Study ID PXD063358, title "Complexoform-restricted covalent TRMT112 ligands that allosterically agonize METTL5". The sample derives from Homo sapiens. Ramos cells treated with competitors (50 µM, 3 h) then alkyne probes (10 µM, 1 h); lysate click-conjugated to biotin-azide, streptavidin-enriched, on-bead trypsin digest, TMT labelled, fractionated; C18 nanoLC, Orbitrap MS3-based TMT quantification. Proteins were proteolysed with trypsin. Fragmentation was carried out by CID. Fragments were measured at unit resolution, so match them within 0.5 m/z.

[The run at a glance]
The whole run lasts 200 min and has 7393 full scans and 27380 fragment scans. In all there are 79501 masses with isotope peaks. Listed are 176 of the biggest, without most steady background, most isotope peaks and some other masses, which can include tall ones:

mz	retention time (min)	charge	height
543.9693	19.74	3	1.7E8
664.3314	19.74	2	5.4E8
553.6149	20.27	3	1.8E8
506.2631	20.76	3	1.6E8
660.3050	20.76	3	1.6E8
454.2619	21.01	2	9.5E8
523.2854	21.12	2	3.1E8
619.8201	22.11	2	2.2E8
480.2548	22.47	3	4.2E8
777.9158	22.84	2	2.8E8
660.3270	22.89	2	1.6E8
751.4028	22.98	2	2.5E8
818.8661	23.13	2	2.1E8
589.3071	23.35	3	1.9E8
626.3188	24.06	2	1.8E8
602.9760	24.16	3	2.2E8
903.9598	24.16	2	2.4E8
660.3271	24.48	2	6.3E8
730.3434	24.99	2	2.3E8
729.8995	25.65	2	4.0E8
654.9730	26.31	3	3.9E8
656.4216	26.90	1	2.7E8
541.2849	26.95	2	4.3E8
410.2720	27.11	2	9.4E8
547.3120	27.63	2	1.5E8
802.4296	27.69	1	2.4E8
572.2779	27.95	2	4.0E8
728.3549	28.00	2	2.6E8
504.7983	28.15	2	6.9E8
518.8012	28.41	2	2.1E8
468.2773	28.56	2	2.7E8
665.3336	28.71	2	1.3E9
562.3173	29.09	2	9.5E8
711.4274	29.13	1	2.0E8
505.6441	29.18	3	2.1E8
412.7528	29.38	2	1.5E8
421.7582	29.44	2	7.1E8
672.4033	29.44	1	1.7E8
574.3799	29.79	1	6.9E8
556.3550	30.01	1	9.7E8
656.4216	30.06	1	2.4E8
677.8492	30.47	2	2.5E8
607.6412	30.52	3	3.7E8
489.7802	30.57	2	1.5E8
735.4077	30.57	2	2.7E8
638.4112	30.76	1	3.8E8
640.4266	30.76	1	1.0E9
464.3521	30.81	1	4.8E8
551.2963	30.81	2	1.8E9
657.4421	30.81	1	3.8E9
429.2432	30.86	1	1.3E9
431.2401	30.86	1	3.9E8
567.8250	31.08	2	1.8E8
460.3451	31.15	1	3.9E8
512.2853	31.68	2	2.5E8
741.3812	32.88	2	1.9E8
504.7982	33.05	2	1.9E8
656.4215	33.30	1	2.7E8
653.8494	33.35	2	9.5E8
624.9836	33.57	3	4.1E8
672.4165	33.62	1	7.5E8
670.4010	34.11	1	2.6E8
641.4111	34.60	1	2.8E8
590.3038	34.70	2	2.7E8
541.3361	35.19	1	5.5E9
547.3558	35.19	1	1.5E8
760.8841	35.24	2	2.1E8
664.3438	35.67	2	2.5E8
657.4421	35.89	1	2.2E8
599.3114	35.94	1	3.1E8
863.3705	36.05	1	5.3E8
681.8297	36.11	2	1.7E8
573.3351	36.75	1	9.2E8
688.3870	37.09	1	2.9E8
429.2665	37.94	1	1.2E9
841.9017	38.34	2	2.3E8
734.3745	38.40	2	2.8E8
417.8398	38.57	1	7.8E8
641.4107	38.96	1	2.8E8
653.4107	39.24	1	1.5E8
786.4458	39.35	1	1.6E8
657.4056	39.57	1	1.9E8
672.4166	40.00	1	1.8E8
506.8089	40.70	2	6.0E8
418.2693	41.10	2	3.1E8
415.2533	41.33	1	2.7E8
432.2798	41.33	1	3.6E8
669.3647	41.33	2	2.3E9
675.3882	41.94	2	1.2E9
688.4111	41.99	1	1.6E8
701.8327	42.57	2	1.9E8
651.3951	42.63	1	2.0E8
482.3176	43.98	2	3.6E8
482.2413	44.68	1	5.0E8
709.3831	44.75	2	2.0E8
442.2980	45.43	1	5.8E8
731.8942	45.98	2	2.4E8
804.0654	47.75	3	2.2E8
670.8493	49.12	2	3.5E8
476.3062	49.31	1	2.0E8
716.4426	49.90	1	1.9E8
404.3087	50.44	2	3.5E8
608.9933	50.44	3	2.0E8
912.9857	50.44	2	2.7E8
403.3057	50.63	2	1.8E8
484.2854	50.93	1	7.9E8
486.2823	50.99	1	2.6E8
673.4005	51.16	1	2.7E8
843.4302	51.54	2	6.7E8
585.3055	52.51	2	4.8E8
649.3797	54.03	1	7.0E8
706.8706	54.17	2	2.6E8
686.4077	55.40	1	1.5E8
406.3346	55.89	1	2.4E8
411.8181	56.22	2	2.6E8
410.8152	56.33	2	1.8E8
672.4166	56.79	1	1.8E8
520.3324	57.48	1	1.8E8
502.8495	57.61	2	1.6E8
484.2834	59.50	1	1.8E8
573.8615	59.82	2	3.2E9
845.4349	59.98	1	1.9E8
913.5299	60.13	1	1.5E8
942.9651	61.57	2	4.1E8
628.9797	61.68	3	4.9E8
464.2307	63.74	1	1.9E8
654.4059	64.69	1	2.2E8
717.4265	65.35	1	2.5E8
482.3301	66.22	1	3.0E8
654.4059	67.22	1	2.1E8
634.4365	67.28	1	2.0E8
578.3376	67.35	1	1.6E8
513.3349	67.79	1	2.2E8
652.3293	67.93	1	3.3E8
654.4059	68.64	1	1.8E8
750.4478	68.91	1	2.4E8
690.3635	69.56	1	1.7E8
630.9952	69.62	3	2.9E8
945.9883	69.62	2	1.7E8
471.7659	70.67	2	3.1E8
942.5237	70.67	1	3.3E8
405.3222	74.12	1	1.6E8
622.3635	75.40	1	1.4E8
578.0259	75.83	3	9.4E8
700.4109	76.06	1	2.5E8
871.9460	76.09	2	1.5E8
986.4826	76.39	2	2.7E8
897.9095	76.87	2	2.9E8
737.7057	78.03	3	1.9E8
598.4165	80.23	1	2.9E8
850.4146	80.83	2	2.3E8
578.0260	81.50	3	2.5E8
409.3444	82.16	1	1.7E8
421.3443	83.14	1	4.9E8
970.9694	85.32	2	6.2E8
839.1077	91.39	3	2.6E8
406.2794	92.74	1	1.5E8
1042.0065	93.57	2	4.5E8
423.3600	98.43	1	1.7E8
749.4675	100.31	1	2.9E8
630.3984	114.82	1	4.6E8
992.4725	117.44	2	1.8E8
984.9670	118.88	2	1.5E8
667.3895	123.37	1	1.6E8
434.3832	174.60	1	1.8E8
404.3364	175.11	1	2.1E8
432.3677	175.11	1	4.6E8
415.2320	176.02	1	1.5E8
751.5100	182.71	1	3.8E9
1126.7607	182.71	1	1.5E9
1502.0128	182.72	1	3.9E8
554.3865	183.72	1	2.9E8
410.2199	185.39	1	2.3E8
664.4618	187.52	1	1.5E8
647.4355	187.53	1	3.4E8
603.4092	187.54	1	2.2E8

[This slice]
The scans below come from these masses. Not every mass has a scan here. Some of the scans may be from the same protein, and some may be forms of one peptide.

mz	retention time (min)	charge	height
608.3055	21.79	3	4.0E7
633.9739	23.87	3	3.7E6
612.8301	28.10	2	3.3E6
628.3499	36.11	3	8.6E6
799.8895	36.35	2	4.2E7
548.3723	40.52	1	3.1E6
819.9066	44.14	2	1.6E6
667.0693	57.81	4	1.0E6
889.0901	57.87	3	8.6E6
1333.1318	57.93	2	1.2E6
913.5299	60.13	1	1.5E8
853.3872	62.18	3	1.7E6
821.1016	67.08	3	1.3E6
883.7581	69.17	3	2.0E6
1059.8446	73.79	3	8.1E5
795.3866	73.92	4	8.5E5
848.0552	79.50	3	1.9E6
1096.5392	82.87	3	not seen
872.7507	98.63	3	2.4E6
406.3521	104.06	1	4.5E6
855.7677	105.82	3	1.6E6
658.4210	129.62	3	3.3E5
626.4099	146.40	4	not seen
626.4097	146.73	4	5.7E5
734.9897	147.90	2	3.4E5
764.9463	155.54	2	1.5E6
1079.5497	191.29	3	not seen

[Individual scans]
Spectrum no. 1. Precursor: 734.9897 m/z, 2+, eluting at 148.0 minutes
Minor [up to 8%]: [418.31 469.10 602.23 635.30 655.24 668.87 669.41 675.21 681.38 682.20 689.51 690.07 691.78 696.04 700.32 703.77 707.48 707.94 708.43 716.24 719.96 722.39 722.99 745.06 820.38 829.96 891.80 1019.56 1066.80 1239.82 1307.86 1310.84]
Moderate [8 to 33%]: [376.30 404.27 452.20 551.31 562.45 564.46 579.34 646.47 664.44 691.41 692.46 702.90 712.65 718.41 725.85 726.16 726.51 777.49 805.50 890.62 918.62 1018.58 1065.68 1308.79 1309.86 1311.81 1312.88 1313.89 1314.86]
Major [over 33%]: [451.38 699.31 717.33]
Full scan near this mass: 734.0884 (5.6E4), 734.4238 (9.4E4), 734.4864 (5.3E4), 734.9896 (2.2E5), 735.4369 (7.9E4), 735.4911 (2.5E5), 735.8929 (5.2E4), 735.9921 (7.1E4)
Candidates: {"[+304.2071]-VFLLLQK[+304.2071]": "99%"}
Fragment annotation: {"a1": 376.30, "b1": 404.27, "y1": 451.38, "y1 13C": 452.20, "b2": 551.31, "y2": 579.34, "b3-H2O": 646.47, "b3": 664.44, "y3": 692.46, "parent-H2O^2": 725.85, "b4": 777.49, "y4": 805.50, "b5": 890.62, "b5 13C": 891.80, "y5": 918.62, "b6": 1018.58, "b6 13C": 1019.56, "y6": 1065.68, "y6 13C": 1066.80}

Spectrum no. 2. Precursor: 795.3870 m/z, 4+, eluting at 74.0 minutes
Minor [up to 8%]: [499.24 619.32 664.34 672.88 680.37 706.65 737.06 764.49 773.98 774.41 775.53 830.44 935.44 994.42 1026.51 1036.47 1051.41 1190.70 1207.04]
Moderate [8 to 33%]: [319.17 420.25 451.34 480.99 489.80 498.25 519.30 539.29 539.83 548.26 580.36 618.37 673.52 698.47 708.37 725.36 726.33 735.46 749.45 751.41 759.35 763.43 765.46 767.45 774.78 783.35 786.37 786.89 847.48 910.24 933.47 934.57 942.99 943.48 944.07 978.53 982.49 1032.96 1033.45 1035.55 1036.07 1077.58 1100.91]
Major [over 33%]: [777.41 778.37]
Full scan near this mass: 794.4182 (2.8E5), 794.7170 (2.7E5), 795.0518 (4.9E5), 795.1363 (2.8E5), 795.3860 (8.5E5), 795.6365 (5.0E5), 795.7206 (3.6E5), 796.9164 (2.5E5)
Candidates: {"[+304.2071]-GSVSETIVIDDEEDM[+15.9949]ETNQGQEK[+304.2071] selected as M+1": "90%"}
Fragment annotation: {"y1": 451.34, "b3": 548.26, "y2": 580.36, "y3": 708.37, "y4": 765.46, "b6-H2O": 847.48, "b7": 978.53, "y14^2": 994.42, "b16-H2O^2": 1026.51, "b16^2": 1035.55, "b8": 1077.58, "y16^2": 1100.91, "b9": 1190.70, "b19^2": 1207.04}

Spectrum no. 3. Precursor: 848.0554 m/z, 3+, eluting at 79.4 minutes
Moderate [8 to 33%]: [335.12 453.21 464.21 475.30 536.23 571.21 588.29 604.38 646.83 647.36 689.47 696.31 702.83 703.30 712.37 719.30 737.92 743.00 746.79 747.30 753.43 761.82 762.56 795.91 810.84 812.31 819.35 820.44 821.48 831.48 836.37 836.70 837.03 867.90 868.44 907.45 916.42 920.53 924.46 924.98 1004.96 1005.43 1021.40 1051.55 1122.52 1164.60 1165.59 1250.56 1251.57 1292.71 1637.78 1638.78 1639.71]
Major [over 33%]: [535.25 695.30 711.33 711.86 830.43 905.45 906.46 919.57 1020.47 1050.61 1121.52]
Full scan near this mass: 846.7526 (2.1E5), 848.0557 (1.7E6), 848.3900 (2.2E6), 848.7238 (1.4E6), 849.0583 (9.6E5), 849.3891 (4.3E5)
Candidates: {"[+304.2071]-AVETDVMNQETDPLC[+57.0215]AEC[+57.0215]R": "99%"}
Fragment annotation: {"y2": 335.12, "y7^2": 453.21, "y3": 464.21, "b2": 475.30, "y4": 535.25, "y4 13C": 536.23, "b3": 604.38, "b9^2": 646.83, "y5": 695.30, "y5 13C": 696.31, "b10^2": 711.33, "y12-H2O^2": 737.92, "y12^2": 747.30, "b11^2": 761.82, "y13^2": 812.31, "b12^2": 819.35, "b5": 820.44, "b5 13C": 821.48, "b13^2": 867.90, "y7": 905.45, "y7 13C": 906.46, "b6 or y15^2": 919.57, "b14^2": 924.46, "b15^2": 1004.96, "y8": 1020.47, "y8 13C": 1021.40, "b7": 1050.61, "b7 13C": 1051.55, "y9": 1121.52, "y9 13C": 1122.52, "b8": 1164.60, "b8 13C": 1165.59, "y10": 1250.56, "y10 13C": 1251.57, "b9": 1292.71, "b12": 1637.78, "b12 13C": 1638.78}

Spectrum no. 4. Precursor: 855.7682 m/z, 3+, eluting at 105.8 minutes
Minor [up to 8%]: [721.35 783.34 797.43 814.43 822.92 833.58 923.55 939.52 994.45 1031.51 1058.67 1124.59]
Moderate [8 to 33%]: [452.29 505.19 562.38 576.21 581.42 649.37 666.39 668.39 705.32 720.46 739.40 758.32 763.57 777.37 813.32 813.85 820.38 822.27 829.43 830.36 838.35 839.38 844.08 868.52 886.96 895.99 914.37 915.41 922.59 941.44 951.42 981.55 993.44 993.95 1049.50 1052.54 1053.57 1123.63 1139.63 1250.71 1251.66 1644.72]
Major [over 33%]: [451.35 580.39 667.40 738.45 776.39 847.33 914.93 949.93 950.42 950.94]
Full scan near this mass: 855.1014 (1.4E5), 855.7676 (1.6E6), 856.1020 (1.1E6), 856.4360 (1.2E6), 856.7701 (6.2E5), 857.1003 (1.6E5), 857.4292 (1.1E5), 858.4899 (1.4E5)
Candidates: {"M[+15.9949]EEVAEAAPQELDTIALASEK[+304.2071]": "99%"}
Fragment annotation: {"y1": 451.35, "y1 13C": 452.29, "b4": 505.19, "y2-H2O": 562.38, "b5": 576.21, "y2": 580.39, "y2 13C": 581.42, "y3": 667.40, "y3 13C": 668.39, "b6": 705.32, "y4-H2O": 720.46, "y4-H2O 13C": 721.35, "y4": 738.45, "y4 13C": 739.40, "b7-H2O": 758.32, "b7": 776.39, "b7 13C": 777.37, "b15^2": 822.27, "b8-H2O": 829.43, "b8-H2O 13C": 830.36, "y5-H2O": 833.58, "b8": 847.33, "y14^2": 895.99, "b17^2": 914.93, "y6": 922.59, "y6 13C": 923.55, "b18^2": 950.42, "b19^2": 993.95, "y17^2": 1031.51}

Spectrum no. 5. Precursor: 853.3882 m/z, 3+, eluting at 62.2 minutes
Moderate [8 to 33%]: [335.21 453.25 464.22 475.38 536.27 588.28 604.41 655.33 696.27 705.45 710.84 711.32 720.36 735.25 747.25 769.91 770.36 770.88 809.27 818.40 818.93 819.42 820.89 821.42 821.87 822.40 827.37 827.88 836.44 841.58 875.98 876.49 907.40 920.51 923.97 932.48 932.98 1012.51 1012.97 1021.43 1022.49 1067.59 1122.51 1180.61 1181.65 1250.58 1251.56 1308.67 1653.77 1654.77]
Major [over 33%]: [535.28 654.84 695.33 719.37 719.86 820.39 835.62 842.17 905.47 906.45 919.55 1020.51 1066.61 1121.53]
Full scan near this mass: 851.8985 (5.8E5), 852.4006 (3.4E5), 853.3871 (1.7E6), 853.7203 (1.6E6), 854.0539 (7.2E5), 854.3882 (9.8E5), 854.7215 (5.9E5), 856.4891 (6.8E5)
Against scan 3, the neutral mass is about 16.00 Da heavier. Recurring here: scan 3's y4, y5, y7, y7^2, y8, y9, y10 and y12^2. Shifted by that mass, divided by the ion's charge: scan 3's b7 to 1066.61, b8 to 1180.61, b9 to 1308.67, b9^2 to 654.84, b10^2 to 719.37.
Candidates: {"[+304.2071]-AVETDVM[+15.9949]NQETDPLC[+57.0215]AEC[+57.0215]R": "99%"}
Fragment annotation: {"y2": 335.21, "y7^2": 453.25, "y3": 464.22, "b2": 475.38, "y4": 535.28, "y4 13C": 536.27, "b3": 604.41, "b9^2": 654.84, "y5": 695.33, "y5 13C": 696.27, "b4": 705.45, "b10^2": 719.37, "y12^2": 747.25, "b11^2": 769.91, "b12-H2O^2": 818.40, "y13^2 or b5": 820.39, "b12^2": 827.88, "b13^2": 875.98, "y7": 905.47, "y7 13C": 906.45, "b6": 919.55, "b6 13C": 920.51, "b14^2": 932.48, "b15^2": 1012.51, "y8": 1020.51, "y8 13C": 1021.43, "b7": 1066.61, "b7 13C": 1067.59, "y9": 1121.53, "y9 13C": 1122.51, "b8": 1180.61, "b8 13C": 1181.65, "y10": 1250.58, "y10 13C": 1251.56, "b9": 1308.67, "b12": 1653.77, "b12 13C": 1654.77}

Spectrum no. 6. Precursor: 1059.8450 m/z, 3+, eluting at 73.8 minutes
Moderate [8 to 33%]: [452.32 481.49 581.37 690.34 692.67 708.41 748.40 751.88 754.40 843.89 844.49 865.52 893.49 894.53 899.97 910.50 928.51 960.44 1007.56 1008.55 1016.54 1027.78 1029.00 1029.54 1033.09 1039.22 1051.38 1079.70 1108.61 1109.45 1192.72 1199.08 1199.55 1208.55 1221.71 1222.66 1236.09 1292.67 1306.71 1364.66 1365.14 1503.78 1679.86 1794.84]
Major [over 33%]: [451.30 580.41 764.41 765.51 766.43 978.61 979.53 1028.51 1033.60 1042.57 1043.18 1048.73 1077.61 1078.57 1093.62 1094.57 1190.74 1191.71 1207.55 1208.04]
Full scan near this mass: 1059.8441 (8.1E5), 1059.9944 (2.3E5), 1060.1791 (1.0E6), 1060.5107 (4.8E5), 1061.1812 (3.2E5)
Candidates: {"[+304.2071]-GSVSETIVIDDEEDM[+15.9949]ETNQGQEK[+304.2071]": "99%"}
Fragment annotation: {"y1": 451.30, "y1 13C": 452.32, "y2": 580.41, "y2 13C": 581.37, "y3-H2O": 690.34, "y3": 708.41, "y4-NH3": 748.40, "b5": 764.41, "y4": 765.51, "b6": 865.52, "y5": 893.49, "y5 13C": 894.53, "b7": 978.61, "b7 13C": 979.53, "y6": 1007.56, "y15^2": 1051.38, "b8": 1077.61, "y7": 1108.61, "y7 13C": 1109.45, "b9": 1190.74, "b9 13C": 1191.71, "y18^2": 1208.04, "y20-H2O^2": 1306.71, "y21^2": 1365.14}

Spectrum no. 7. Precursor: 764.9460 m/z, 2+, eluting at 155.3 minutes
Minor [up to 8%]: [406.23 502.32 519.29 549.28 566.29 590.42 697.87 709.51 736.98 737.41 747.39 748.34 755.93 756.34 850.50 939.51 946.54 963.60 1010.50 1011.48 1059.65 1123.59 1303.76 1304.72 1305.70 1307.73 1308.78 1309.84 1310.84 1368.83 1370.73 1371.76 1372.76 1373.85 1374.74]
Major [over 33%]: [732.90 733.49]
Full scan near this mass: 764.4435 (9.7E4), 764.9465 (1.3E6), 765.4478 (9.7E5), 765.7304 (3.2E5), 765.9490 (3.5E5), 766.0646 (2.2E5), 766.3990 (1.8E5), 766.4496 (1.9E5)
Candidates: {"[+304.2071]-TIAFLLPM[+15.9949]FR": "90%"}
Fragment annotation: {"b1": 406.23, "y4": 566.29, "b4": 737.41, "parent-H2O^2": 755.93, "b5": 850.50, "b6": 963.60, "y8": 1010.50, "y8 13C": 1011.48}

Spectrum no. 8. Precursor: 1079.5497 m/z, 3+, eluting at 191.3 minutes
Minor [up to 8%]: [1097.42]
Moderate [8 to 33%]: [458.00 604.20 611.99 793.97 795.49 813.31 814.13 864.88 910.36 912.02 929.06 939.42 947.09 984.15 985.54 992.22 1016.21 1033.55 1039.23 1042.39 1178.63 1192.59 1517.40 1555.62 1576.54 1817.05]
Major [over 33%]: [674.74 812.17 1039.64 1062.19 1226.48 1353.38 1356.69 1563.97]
Candidates: unassigned

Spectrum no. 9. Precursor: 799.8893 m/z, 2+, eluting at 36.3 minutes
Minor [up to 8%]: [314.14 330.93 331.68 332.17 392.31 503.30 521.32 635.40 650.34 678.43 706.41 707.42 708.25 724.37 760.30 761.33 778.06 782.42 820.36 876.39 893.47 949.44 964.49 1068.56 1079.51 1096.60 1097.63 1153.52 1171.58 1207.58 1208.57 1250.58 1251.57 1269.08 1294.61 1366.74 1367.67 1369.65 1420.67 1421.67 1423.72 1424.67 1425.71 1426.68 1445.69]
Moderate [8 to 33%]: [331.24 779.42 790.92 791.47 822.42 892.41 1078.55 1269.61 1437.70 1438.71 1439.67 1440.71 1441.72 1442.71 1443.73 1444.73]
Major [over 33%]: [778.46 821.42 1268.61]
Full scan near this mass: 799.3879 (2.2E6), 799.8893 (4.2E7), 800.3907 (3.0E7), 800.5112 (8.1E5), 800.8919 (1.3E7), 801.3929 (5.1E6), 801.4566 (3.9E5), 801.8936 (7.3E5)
Candidates: not identified

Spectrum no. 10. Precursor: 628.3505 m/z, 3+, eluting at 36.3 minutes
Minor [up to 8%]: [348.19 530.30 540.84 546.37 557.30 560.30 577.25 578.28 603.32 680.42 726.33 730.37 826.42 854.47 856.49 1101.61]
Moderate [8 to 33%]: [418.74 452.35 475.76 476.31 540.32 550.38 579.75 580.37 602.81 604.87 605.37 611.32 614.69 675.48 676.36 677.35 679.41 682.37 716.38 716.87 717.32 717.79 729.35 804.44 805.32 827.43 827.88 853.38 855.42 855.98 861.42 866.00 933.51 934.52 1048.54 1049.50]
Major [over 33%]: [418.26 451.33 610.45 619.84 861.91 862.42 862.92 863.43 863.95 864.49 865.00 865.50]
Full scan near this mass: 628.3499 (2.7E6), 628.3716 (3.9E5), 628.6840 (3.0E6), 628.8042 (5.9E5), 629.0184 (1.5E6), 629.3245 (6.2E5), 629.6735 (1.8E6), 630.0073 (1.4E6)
Candidates: {"[+304.2071]-LQEEEDREVK[+304.2071]": "99%"}
Fragment annotation: {"b1 or y4^2": 418.26, "y1": 451.33, "y1 13C": 452.35, "y5^2": 475.76, "y6^2": 540.32, "b2": 546.37, "y2": 550.38, "b7^2": 602.81, "y7^2": 604.87, "b3": 675.48, "b3 13C": 676.36, "y3": 679.41, "b9^2": 716.87, "b4": 804.44, "b4 13C": 805.32, "b5": 933.51, "b5 13C": 934.52, "b6": 1048.54, "b6 13C": 1049.50}

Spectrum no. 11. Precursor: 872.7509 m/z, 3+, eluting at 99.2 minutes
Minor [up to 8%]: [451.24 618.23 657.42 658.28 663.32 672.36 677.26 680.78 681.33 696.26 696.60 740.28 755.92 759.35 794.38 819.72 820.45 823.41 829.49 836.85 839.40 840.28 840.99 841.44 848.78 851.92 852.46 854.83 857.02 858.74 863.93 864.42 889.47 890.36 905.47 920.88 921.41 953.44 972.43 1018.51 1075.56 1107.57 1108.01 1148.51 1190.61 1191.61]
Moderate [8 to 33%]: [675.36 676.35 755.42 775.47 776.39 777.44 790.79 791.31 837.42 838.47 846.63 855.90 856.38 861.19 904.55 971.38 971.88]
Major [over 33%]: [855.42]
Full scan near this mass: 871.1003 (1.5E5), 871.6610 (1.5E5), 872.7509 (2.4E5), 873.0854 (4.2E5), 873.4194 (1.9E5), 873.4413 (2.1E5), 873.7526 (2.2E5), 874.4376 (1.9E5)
Candidates: {"[+304.2071]-LDEIEGNDC[+57.0215]TFEITGNTVER": "90%"}
Fragment annotation: {"y5": 618.23, "y6": 675.36, "y6 13C": 676.35, "y7-NH3": 759.35, "b4": 775.47, "y7": 776.39, "b11-H2O^2": 790.79, "b12-H2O^2": 855.42, "b12^2": 864.42, "y8": 889.47, "y8 13C": 890.36, "b5": 904.55, "b5 13C": 905.47, "b14^2": 971.88, "y9": 1018.51, "b7": 1075.56, "b8": 1190.61}

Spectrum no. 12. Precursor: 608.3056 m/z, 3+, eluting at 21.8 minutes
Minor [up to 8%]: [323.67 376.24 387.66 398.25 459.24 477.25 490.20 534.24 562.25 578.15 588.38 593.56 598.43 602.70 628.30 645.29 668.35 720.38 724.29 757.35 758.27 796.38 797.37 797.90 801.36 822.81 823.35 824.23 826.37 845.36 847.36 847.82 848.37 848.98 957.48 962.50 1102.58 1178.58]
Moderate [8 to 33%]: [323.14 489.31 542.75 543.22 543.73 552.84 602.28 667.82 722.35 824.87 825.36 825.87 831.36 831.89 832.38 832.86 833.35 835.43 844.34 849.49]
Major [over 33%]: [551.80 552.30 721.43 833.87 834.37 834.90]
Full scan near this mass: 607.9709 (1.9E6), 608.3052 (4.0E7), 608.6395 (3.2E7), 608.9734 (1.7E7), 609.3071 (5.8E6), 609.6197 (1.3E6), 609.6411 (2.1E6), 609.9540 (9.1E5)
Candidates: {"[+304.2071]-ATEDQLSERPC[+57.0215]GR": "99%"}
Fragment annotation: {"y5^2": 323.14, "b1": 376.24, "y6^2": 387.66, "b2-H2O": 459.24, "b2": 477.25, "y4": 489.31, "y4 13C": 490.20, "y9^2": 551.80, "b3-H2O": 588.38, "y5": 645.29, "b9^2": 667.82, "b4": 721.43, "b4 13C": 722.35, "y12^2": 724.29, "b12^2": 825.36, "b5-H2O": 831.36, "b5-NH3": 832.38, "y7-NH3": 844.34, "y7-NH3 13C": 845.36, "b5": 849.49, "b6": 962.50, "y9": 1102.58, "b8": 1178.58}

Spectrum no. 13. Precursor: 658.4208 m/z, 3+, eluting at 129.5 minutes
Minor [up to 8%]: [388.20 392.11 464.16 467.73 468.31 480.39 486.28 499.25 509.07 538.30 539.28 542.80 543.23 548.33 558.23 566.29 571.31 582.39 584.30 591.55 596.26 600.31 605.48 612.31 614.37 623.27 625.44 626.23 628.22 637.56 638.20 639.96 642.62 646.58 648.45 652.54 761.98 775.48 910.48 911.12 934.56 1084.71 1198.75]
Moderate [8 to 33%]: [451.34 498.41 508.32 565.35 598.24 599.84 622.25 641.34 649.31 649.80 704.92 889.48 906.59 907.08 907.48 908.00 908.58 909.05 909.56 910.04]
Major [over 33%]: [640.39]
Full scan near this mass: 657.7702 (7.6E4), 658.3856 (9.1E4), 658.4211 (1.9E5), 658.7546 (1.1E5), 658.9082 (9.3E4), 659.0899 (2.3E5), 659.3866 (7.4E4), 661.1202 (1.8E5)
Candidates: {"[+304.2071]-RLGINLLGGPLGGK[+304.2071]": "99%"}
Fragment annotation: {"y1": 451.34, "y2": 508.32, "y3-NH3": 548.33, "y3": 565.35, "y3 13C": 566.29, "b9^2": 599.84, "b3-NH3": 614.37, "b10-NH3^2": 640.39, "b10^2": 648.45, "b11^2": 704.92, "b13^2": 761.98, "y5": 775.48, "y7": 889.48, "b7": 1084.71, "b9": 1198.75}

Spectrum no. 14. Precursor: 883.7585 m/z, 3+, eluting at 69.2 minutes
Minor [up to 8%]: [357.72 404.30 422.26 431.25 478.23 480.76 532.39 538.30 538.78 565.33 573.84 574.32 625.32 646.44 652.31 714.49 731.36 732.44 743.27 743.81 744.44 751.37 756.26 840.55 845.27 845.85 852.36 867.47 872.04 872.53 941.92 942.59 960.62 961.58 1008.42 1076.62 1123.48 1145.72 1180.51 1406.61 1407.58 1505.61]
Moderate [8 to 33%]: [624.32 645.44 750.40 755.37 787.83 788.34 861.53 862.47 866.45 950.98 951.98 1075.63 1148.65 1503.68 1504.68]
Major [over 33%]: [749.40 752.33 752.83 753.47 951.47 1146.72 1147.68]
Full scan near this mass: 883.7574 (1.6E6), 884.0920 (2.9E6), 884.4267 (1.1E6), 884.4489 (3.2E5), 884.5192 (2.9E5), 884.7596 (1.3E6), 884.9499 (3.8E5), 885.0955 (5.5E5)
Candidates: {"[+304.2071]-VQISEVDAPPEGDQMPSSTDSR": "99%"}
Fragment annotation: {"b1": 404.30, "y4": 478.23, "b2": 532.39, "y5": 565.33, "b3": 645.44, "b3 13C": 646.44, "y6": 652.31, "b4-H2O": 714.49, "y7-H2O": 731.36, "y7": 749.40, "y7 13C": 750.40, "y14^2": 752.33, "b12-H2O^2 or b12-NH3^2": 755.37, "y15^2": 787.83, "b5": 861.53, "y8-H2O": 862.47, "b6": 960.62, "b6 13C": 961.58, "y9": 1008.42, "b7": 1075.63, "b7 13C": 1076.62, "y10": 1123.48, "b8": 1146.72, "b8 13C": 1147.68, "y11": 1180.51, "y13": 1406.61, "y13 13C": 1407.58, "y14": 1503.68, "y14 13C": 1504.68}

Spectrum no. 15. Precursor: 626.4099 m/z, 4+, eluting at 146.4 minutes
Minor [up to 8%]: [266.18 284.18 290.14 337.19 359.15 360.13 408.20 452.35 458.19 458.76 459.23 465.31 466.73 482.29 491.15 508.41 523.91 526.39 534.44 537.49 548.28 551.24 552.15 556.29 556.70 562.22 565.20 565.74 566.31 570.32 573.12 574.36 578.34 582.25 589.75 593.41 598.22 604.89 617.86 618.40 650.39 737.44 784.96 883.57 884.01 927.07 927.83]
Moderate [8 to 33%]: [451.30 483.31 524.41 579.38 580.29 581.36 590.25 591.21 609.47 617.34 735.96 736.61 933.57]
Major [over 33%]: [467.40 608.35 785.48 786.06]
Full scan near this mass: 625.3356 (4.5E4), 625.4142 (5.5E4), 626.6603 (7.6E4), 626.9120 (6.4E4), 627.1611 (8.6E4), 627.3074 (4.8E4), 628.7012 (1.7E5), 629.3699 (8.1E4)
Candidates: {"[+304.2071]-LK[+304.2071]LPSIPLVPVSAQK[+304.2071]": "99%"}
Fragment annotation: {"y1": 451.30, "y1 13C": 452.35, "y6^2": 467.40, "y2": 579.38, "y2 13C": 580.29, "y3": 650.39, "b8^2": 735.96, "b9^2": 785.48, "y6": 933.57}

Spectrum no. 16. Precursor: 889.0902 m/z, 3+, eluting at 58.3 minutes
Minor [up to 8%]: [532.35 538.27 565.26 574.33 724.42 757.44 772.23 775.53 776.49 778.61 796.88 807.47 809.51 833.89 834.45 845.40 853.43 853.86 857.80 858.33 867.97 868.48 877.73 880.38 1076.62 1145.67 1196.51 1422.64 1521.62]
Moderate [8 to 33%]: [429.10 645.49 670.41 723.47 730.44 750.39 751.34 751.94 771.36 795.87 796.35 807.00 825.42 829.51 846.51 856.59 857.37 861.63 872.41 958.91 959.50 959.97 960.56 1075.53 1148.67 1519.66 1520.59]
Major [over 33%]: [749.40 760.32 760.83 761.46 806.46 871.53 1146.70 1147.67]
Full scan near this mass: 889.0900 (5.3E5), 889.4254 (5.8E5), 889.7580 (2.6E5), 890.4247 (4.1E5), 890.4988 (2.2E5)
Relative to scan 14, the neutral mass is about 16.00 Da heavier. The peaks in common include that scan's b2, b3, b5, b7, b8, y5 and y7. Moved by the same mass, divided by the ion's charge: that scan's y11 to 1196.51, y13 to 1422.64, y14 to 1519.66, y14^2 to 760.32, y15^2 to 795.87.
Candidates: {"[+304.2071]-VQISEVDAPPEGDQM[+15.9949]PSSTDSR": "90%"}
Fragment annotation: {"b2": 532.35, "y5": 565.26, "b3": 645.49, "y7": 749.40, "y7 13C": 750.39, "y14^2": 760.32, "y15^2": 795.87, "y16^2": 853.43, "b5": 861.63, "b7": 1075.53, "b7 13C": 1076.62, "b8": 1146.70, "b8 13C": 1147.67, "y11": 1196.51, "y13": 1422.64, "y14": 1519.66, "y14 13C": 1520.59}

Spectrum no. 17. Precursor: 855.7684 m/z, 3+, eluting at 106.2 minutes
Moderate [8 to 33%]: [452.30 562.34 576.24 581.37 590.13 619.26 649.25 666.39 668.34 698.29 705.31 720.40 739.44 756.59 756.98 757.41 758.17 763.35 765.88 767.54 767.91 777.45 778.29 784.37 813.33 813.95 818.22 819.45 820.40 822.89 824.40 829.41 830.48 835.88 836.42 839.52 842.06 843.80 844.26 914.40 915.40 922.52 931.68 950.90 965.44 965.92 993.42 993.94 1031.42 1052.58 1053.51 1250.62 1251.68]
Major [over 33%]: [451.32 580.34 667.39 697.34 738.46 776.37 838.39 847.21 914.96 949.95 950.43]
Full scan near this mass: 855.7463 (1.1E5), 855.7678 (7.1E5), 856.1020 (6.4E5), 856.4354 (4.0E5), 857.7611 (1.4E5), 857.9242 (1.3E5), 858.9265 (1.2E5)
Same precursor as scan 4 and at about the same time. Recurring here: that scan's b8, b18^2, b19^2, y1, y2, y3, y4 and y6.
Candidates: {"M[+15.9949]EEVAEAAPQELDTIALASEK[+304.2071]": "99%"}
Fragment annotation: {"y1": 451.32, "y1 13C": 452.30, "y2-H2O": 562.34, "b5": 576.24, "y2": 580.34, "y2 13C": 581.37, "y3": 667.39, "y3 13C": 668.34, "b6": 705.31, "y4-H2O": 720.40, "y4": 738.46, "y4 13C": 739.44, "b14-H2O^2": 756.98, "b14^2": 765.88, "b7": 776.37, "b7 13C": 777.45, "b8": 847.21, "b17^2": 914.40, "y6": 922.52, "b18^2": 950.43, "b19^2": 993.94, "y9": 1251.68}

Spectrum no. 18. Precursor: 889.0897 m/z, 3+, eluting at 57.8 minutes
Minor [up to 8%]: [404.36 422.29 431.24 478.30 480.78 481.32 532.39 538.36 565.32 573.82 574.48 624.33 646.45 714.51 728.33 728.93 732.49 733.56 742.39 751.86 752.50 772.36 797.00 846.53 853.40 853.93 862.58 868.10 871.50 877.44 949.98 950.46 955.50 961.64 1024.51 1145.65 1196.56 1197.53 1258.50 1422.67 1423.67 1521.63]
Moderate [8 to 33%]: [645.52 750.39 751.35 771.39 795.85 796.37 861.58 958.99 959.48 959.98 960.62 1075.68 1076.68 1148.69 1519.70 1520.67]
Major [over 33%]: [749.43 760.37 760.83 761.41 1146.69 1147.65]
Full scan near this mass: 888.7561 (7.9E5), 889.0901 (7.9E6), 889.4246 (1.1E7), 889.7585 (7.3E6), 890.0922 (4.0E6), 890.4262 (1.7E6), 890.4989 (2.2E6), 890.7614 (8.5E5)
The same precursor as scan 16. Recurring here: scan 16's y5, y7, y11, y13, y14, y14^2, y15^2 and y16^2.
Candidates: {"[+304.2071]-VQISEVDAPPEGDQM[+15.9949]PSSTDSR": "99%"}
Fragment annotation: {"b1": 404.36, "y4": 478.30, "b2": 532.39, "y5": 565.32, "b3": 645.52, "b3 13C": 646.45, "b4-H2O": 714.51, "b4": 732.49, "y7": 749.43, "y7 13C": 750.39, "y14^2": 760.37, "y15^2": 795.85, "y16^2": 853.40, "b5": 861.58, "b5 13C": 862.58, "y9": 1024.51, "b7": 1075.68, "b7 13C": 1076.68, "b8": 1146.69, "b8 13C": 1147.65, "y11": 1196.56, "y11 13C": 1197.53, "y13": 1422.67, "y13 13C": 1423.67, "y14": 1519.70, "y14 13C": 1520.67}

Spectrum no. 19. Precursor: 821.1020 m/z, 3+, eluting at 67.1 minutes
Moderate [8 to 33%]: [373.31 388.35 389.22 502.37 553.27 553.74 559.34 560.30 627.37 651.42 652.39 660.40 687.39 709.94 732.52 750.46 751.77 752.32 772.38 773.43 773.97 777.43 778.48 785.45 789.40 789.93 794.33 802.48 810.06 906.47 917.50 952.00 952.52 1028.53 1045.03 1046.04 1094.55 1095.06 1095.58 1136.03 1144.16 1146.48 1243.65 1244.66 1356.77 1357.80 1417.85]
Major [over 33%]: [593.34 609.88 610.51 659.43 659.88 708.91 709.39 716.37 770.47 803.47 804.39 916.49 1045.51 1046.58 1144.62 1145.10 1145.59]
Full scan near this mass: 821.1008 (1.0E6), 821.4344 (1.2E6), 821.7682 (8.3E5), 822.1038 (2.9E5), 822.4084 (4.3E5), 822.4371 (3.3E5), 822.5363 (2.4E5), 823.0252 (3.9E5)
Candidates: {"M[+15.9949]AK[+304.2071]PEEVLVVENDQGEVVR": "99%"}
Fragment annotation: {"y3": 373.31, "y4": 502.37, "b7^2": 553.27, "y5": 559.34, "y5 13C": 560.30, "b8^2": 609.88, "b3": 651.42, "b3 13C": 652.39, "b9^2": 659.43, "y6": 687.39, "b10^2": 708.91, "y18^3": 772.38, "b11^2": 773.43, "y7-NH3": 785.45, "y7": 802.48, "y8": 916.49, "y8 13C": 917.50, "b14^2": 952.00, "y9-NH3": 1028.53, "b16^2": 1045.03, "y9": 1045.51, "b17^2": 1095.06, "b18^2": 1144.16, "y10": 1144.62, "y11": 1243.65, "y11 13C": 1244.66, "y12": 1356.77, "y12 13C": 1357.80}

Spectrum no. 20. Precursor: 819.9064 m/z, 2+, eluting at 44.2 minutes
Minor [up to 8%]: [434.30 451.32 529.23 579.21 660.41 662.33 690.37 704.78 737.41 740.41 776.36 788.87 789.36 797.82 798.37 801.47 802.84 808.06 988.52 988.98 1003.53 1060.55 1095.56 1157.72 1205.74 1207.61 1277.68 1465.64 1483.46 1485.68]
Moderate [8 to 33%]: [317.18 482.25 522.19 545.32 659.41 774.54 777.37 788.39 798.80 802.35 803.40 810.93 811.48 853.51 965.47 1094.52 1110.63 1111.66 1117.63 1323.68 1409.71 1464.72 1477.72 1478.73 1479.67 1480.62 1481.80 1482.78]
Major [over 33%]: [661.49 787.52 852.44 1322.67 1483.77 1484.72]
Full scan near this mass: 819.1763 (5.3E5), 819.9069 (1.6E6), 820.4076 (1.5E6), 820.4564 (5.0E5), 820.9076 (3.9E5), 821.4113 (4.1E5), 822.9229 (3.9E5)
Candidates: {"[+304.2071]-GC[+57.0215]GGTDIELDAAR": "99%"}
Fragment annotation: {"y3": 317.18, "b2": 522.19, "y5": 545.32, "b3": 579.21, "b5": 737.41, "y7": 787.52, "y7 13C": 788.39, "parent-H2O^2": 810.93, "b6": 852.44, "b6 13C": 853.51, "b7": 965.47, "y9": 1003.53, "y10": 1060.55, "b8": 1094.52, "b8 13C": 1095.56, "y11": 1117.63, "b9": 1207.61, "y12": 1277.68, "b10": 1322.67, "b10 13C": 1323.68, "b12": 1464.72, "b12 13C": 1465.64}

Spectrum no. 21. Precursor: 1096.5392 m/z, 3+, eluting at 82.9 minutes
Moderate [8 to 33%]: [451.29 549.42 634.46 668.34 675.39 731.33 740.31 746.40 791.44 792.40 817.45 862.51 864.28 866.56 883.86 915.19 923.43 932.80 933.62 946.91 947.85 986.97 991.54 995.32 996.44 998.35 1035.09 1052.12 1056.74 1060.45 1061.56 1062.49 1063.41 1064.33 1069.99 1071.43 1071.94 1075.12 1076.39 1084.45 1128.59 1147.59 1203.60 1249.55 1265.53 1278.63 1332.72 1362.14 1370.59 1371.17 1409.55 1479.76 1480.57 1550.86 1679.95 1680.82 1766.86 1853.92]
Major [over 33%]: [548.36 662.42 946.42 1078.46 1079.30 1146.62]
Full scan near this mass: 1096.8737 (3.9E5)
Candidates: {"[+304.2071]-EAGIAAESLGEM[+15.9949]AESSGVSEEAAENPK[+304.2071]": "99%"}
Fragment annotation: {"y1": 451.29, "y2": 548.36, "y2 13C": 549.42, "y3": 662.42, "b4": 675.39, "b5": 746.40, "y4": 791.44, "y4 13C": 792.40, "b6": 817.45, "y5": 862.51, "b15^2": 883.86, "y6": 933.62, "b7": 946.42, "b17-H2O^2": 946.91, "y7": 1062.49, "y18^2": 1071.94, "b9": 1146.62, "b9 13C": 1147.59, "b10": 1203.60, "b23^2": 1249.55, "y9": 1278.63, "b11": 1332.72, "b25^2": 1370.59, "b12": 1479.76, "b12 13C": 1480.57, "b13": 1550.86, "b14": 1679.95, "b14 13C": 1680.82, "b15": 1766.86, "b16": 1853.92}

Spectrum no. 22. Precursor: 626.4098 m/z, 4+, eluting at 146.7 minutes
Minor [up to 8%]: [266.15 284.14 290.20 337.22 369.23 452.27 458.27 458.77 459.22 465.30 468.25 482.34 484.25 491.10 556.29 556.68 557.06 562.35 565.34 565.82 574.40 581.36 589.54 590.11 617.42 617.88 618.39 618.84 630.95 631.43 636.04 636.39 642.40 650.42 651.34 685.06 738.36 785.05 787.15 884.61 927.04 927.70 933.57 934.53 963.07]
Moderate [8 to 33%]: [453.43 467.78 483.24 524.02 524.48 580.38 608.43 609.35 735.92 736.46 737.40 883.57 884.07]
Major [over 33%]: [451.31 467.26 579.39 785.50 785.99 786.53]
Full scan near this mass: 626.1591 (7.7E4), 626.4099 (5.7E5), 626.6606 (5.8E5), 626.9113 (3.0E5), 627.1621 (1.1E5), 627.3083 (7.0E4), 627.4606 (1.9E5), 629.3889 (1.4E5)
Same precursor as scan 15 and at about the same time. Recurring here: that scan's b9^2, y1, y2, y3, y6 and y6^2.
Candidates: {"[+304.2071]-LK[+304.2071]LPSIPLVPVSAQK[+304.2071]": "99%"}
Fragment annotation: {"y1": 451.31, "y1 13C": 452.27, "y6^2": 467.26, "y2": 579.39, "y2 13C": 580.38, "y3": 650.42, "y3 13C": 651.34, "b8^2": 736.46, "b9^2": 785.50, "b11^2": 884.07, "y6": 933.57, "y6 13C": 934.53}

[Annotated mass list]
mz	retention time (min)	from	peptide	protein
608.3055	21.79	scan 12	[+304.2071]-ATEDQLSERPC[+57.0215]GR	ARHGEF6
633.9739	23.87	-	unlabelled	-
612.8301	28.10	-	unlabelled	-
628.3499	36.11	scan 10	[+304.2071]-LQEEEDREVK[+304.2071]	RASSF2
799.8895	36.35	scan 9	unlabelled	-
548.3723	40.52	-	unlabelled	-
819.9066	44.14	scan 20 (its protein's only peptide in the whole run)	[+304.2071]-GC[+57.0215]GGTDIELDAAR	BRF1 (rests on one peptide)
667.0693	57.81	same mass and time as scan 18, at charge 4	[+304.2071]-VQISEVDAPPEGDQM[+15.9949]PSSTDSR	RASSF2
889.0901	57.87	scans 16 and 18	[+304.2071]-VQISEVDAPPEGDQM[+15.9949]PSSTDSR	RASSF2
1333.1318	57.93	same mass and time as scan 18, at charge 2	[+304.2071]-VQISEVDAPPEGDQM[+15.9949]PSSTDSR	RASSF2
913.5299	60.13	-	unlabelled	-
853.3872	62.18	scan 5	[+304.2071]-AVETDVM[+15.9949]NQETDPLC[+57.0215]AEC[+57.0215]R	RPUSD2
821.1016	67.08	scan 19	M[+15.9949]AK[+304.2071]PEEVLVVENDQGEVVR	XPO1
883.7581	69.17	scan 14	[+304.2071]-VQISEVDAPPEGDQMPSSTDSR	RASSF2
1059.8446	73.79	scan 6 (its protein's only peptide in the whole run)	[+304.2071]-GSVSETIVIDDEEDM[+15.9949]ETNQGQEK[+304.2071]	ZMYM2 (rests on one peptide)
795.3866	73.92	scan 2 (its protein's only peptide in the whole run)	[+304.2071]-GSVSETIVIDDEEDM[+15.9949]ETNQGQEK[+304.2071] selected as M+1	ZMYM2 (rests on one peptide)
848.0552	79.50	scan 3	[+304.2071]-AVETDVMNQETDPLC[+57.0215]AEC[+57.0215]R	RPUSD2
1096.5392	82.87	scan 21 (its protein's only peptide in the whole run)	[+304.2071]-EAGIAAESLGEM[+15.9949]AESSGVSEEAAENPK[+304.2071]	NSD2 (rests on one peptide)
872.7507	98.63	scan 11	[+304.2071]-LDEIEGNDC[+57.0215]TFEITGNTVER	ARHGEF6
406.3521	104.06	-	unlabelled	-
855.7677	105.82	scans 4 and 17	M[+15.9949]EEVAEAAPQELDTIALASEK[+304.2071]	RPUSD2
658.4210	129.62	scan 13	[+304.2071]-RLGINLLGGPLGGK[+304.2071]	NEK9
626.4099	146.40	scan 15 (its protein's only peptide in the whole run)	[+304.2071]-LK[+304.2071]LPSIPLVPVSAQK[+304.2071]	TOMM34 (rests on one peptide)
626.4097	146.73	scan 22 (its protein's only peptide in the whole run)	[+304.2071]-LK[+304.2071]LPSIPLVPVSAQK[+304.2071]	TOMM34 (rests on one peptide)
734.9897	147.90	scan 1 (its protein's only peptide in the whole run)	[+304.2071]-VFLLLQK[+304.2071]	CDK19 (rests on one peptide)
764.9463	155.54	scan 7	[+304.2071]-TIAFLLPM[+15.9949]FR	DDX46
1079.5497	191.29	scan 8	unlabelled	-

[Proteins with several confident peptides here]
- Scans 3, 4, 5 and 17: 2 peptides of Pseudouridylate synthase RPUSD2 (RPUSD2, Q8IZ73). These scans cover residues 464-503 of its 545 residues.
- Scans 10, 14, 16 and 18: 2 peptides of Ras association domain-containing protein 2 (RASSF2, P50749). These scans cover residues 107-128 and 290-299 of its 326 residues.
- Scans 11 and 12: 2 peptides of Rho guanine nucleotide exchange factor 6 (ARHGEF6, Q15052). These scans cover residues 109-121 and 506-525 of its 776 residues.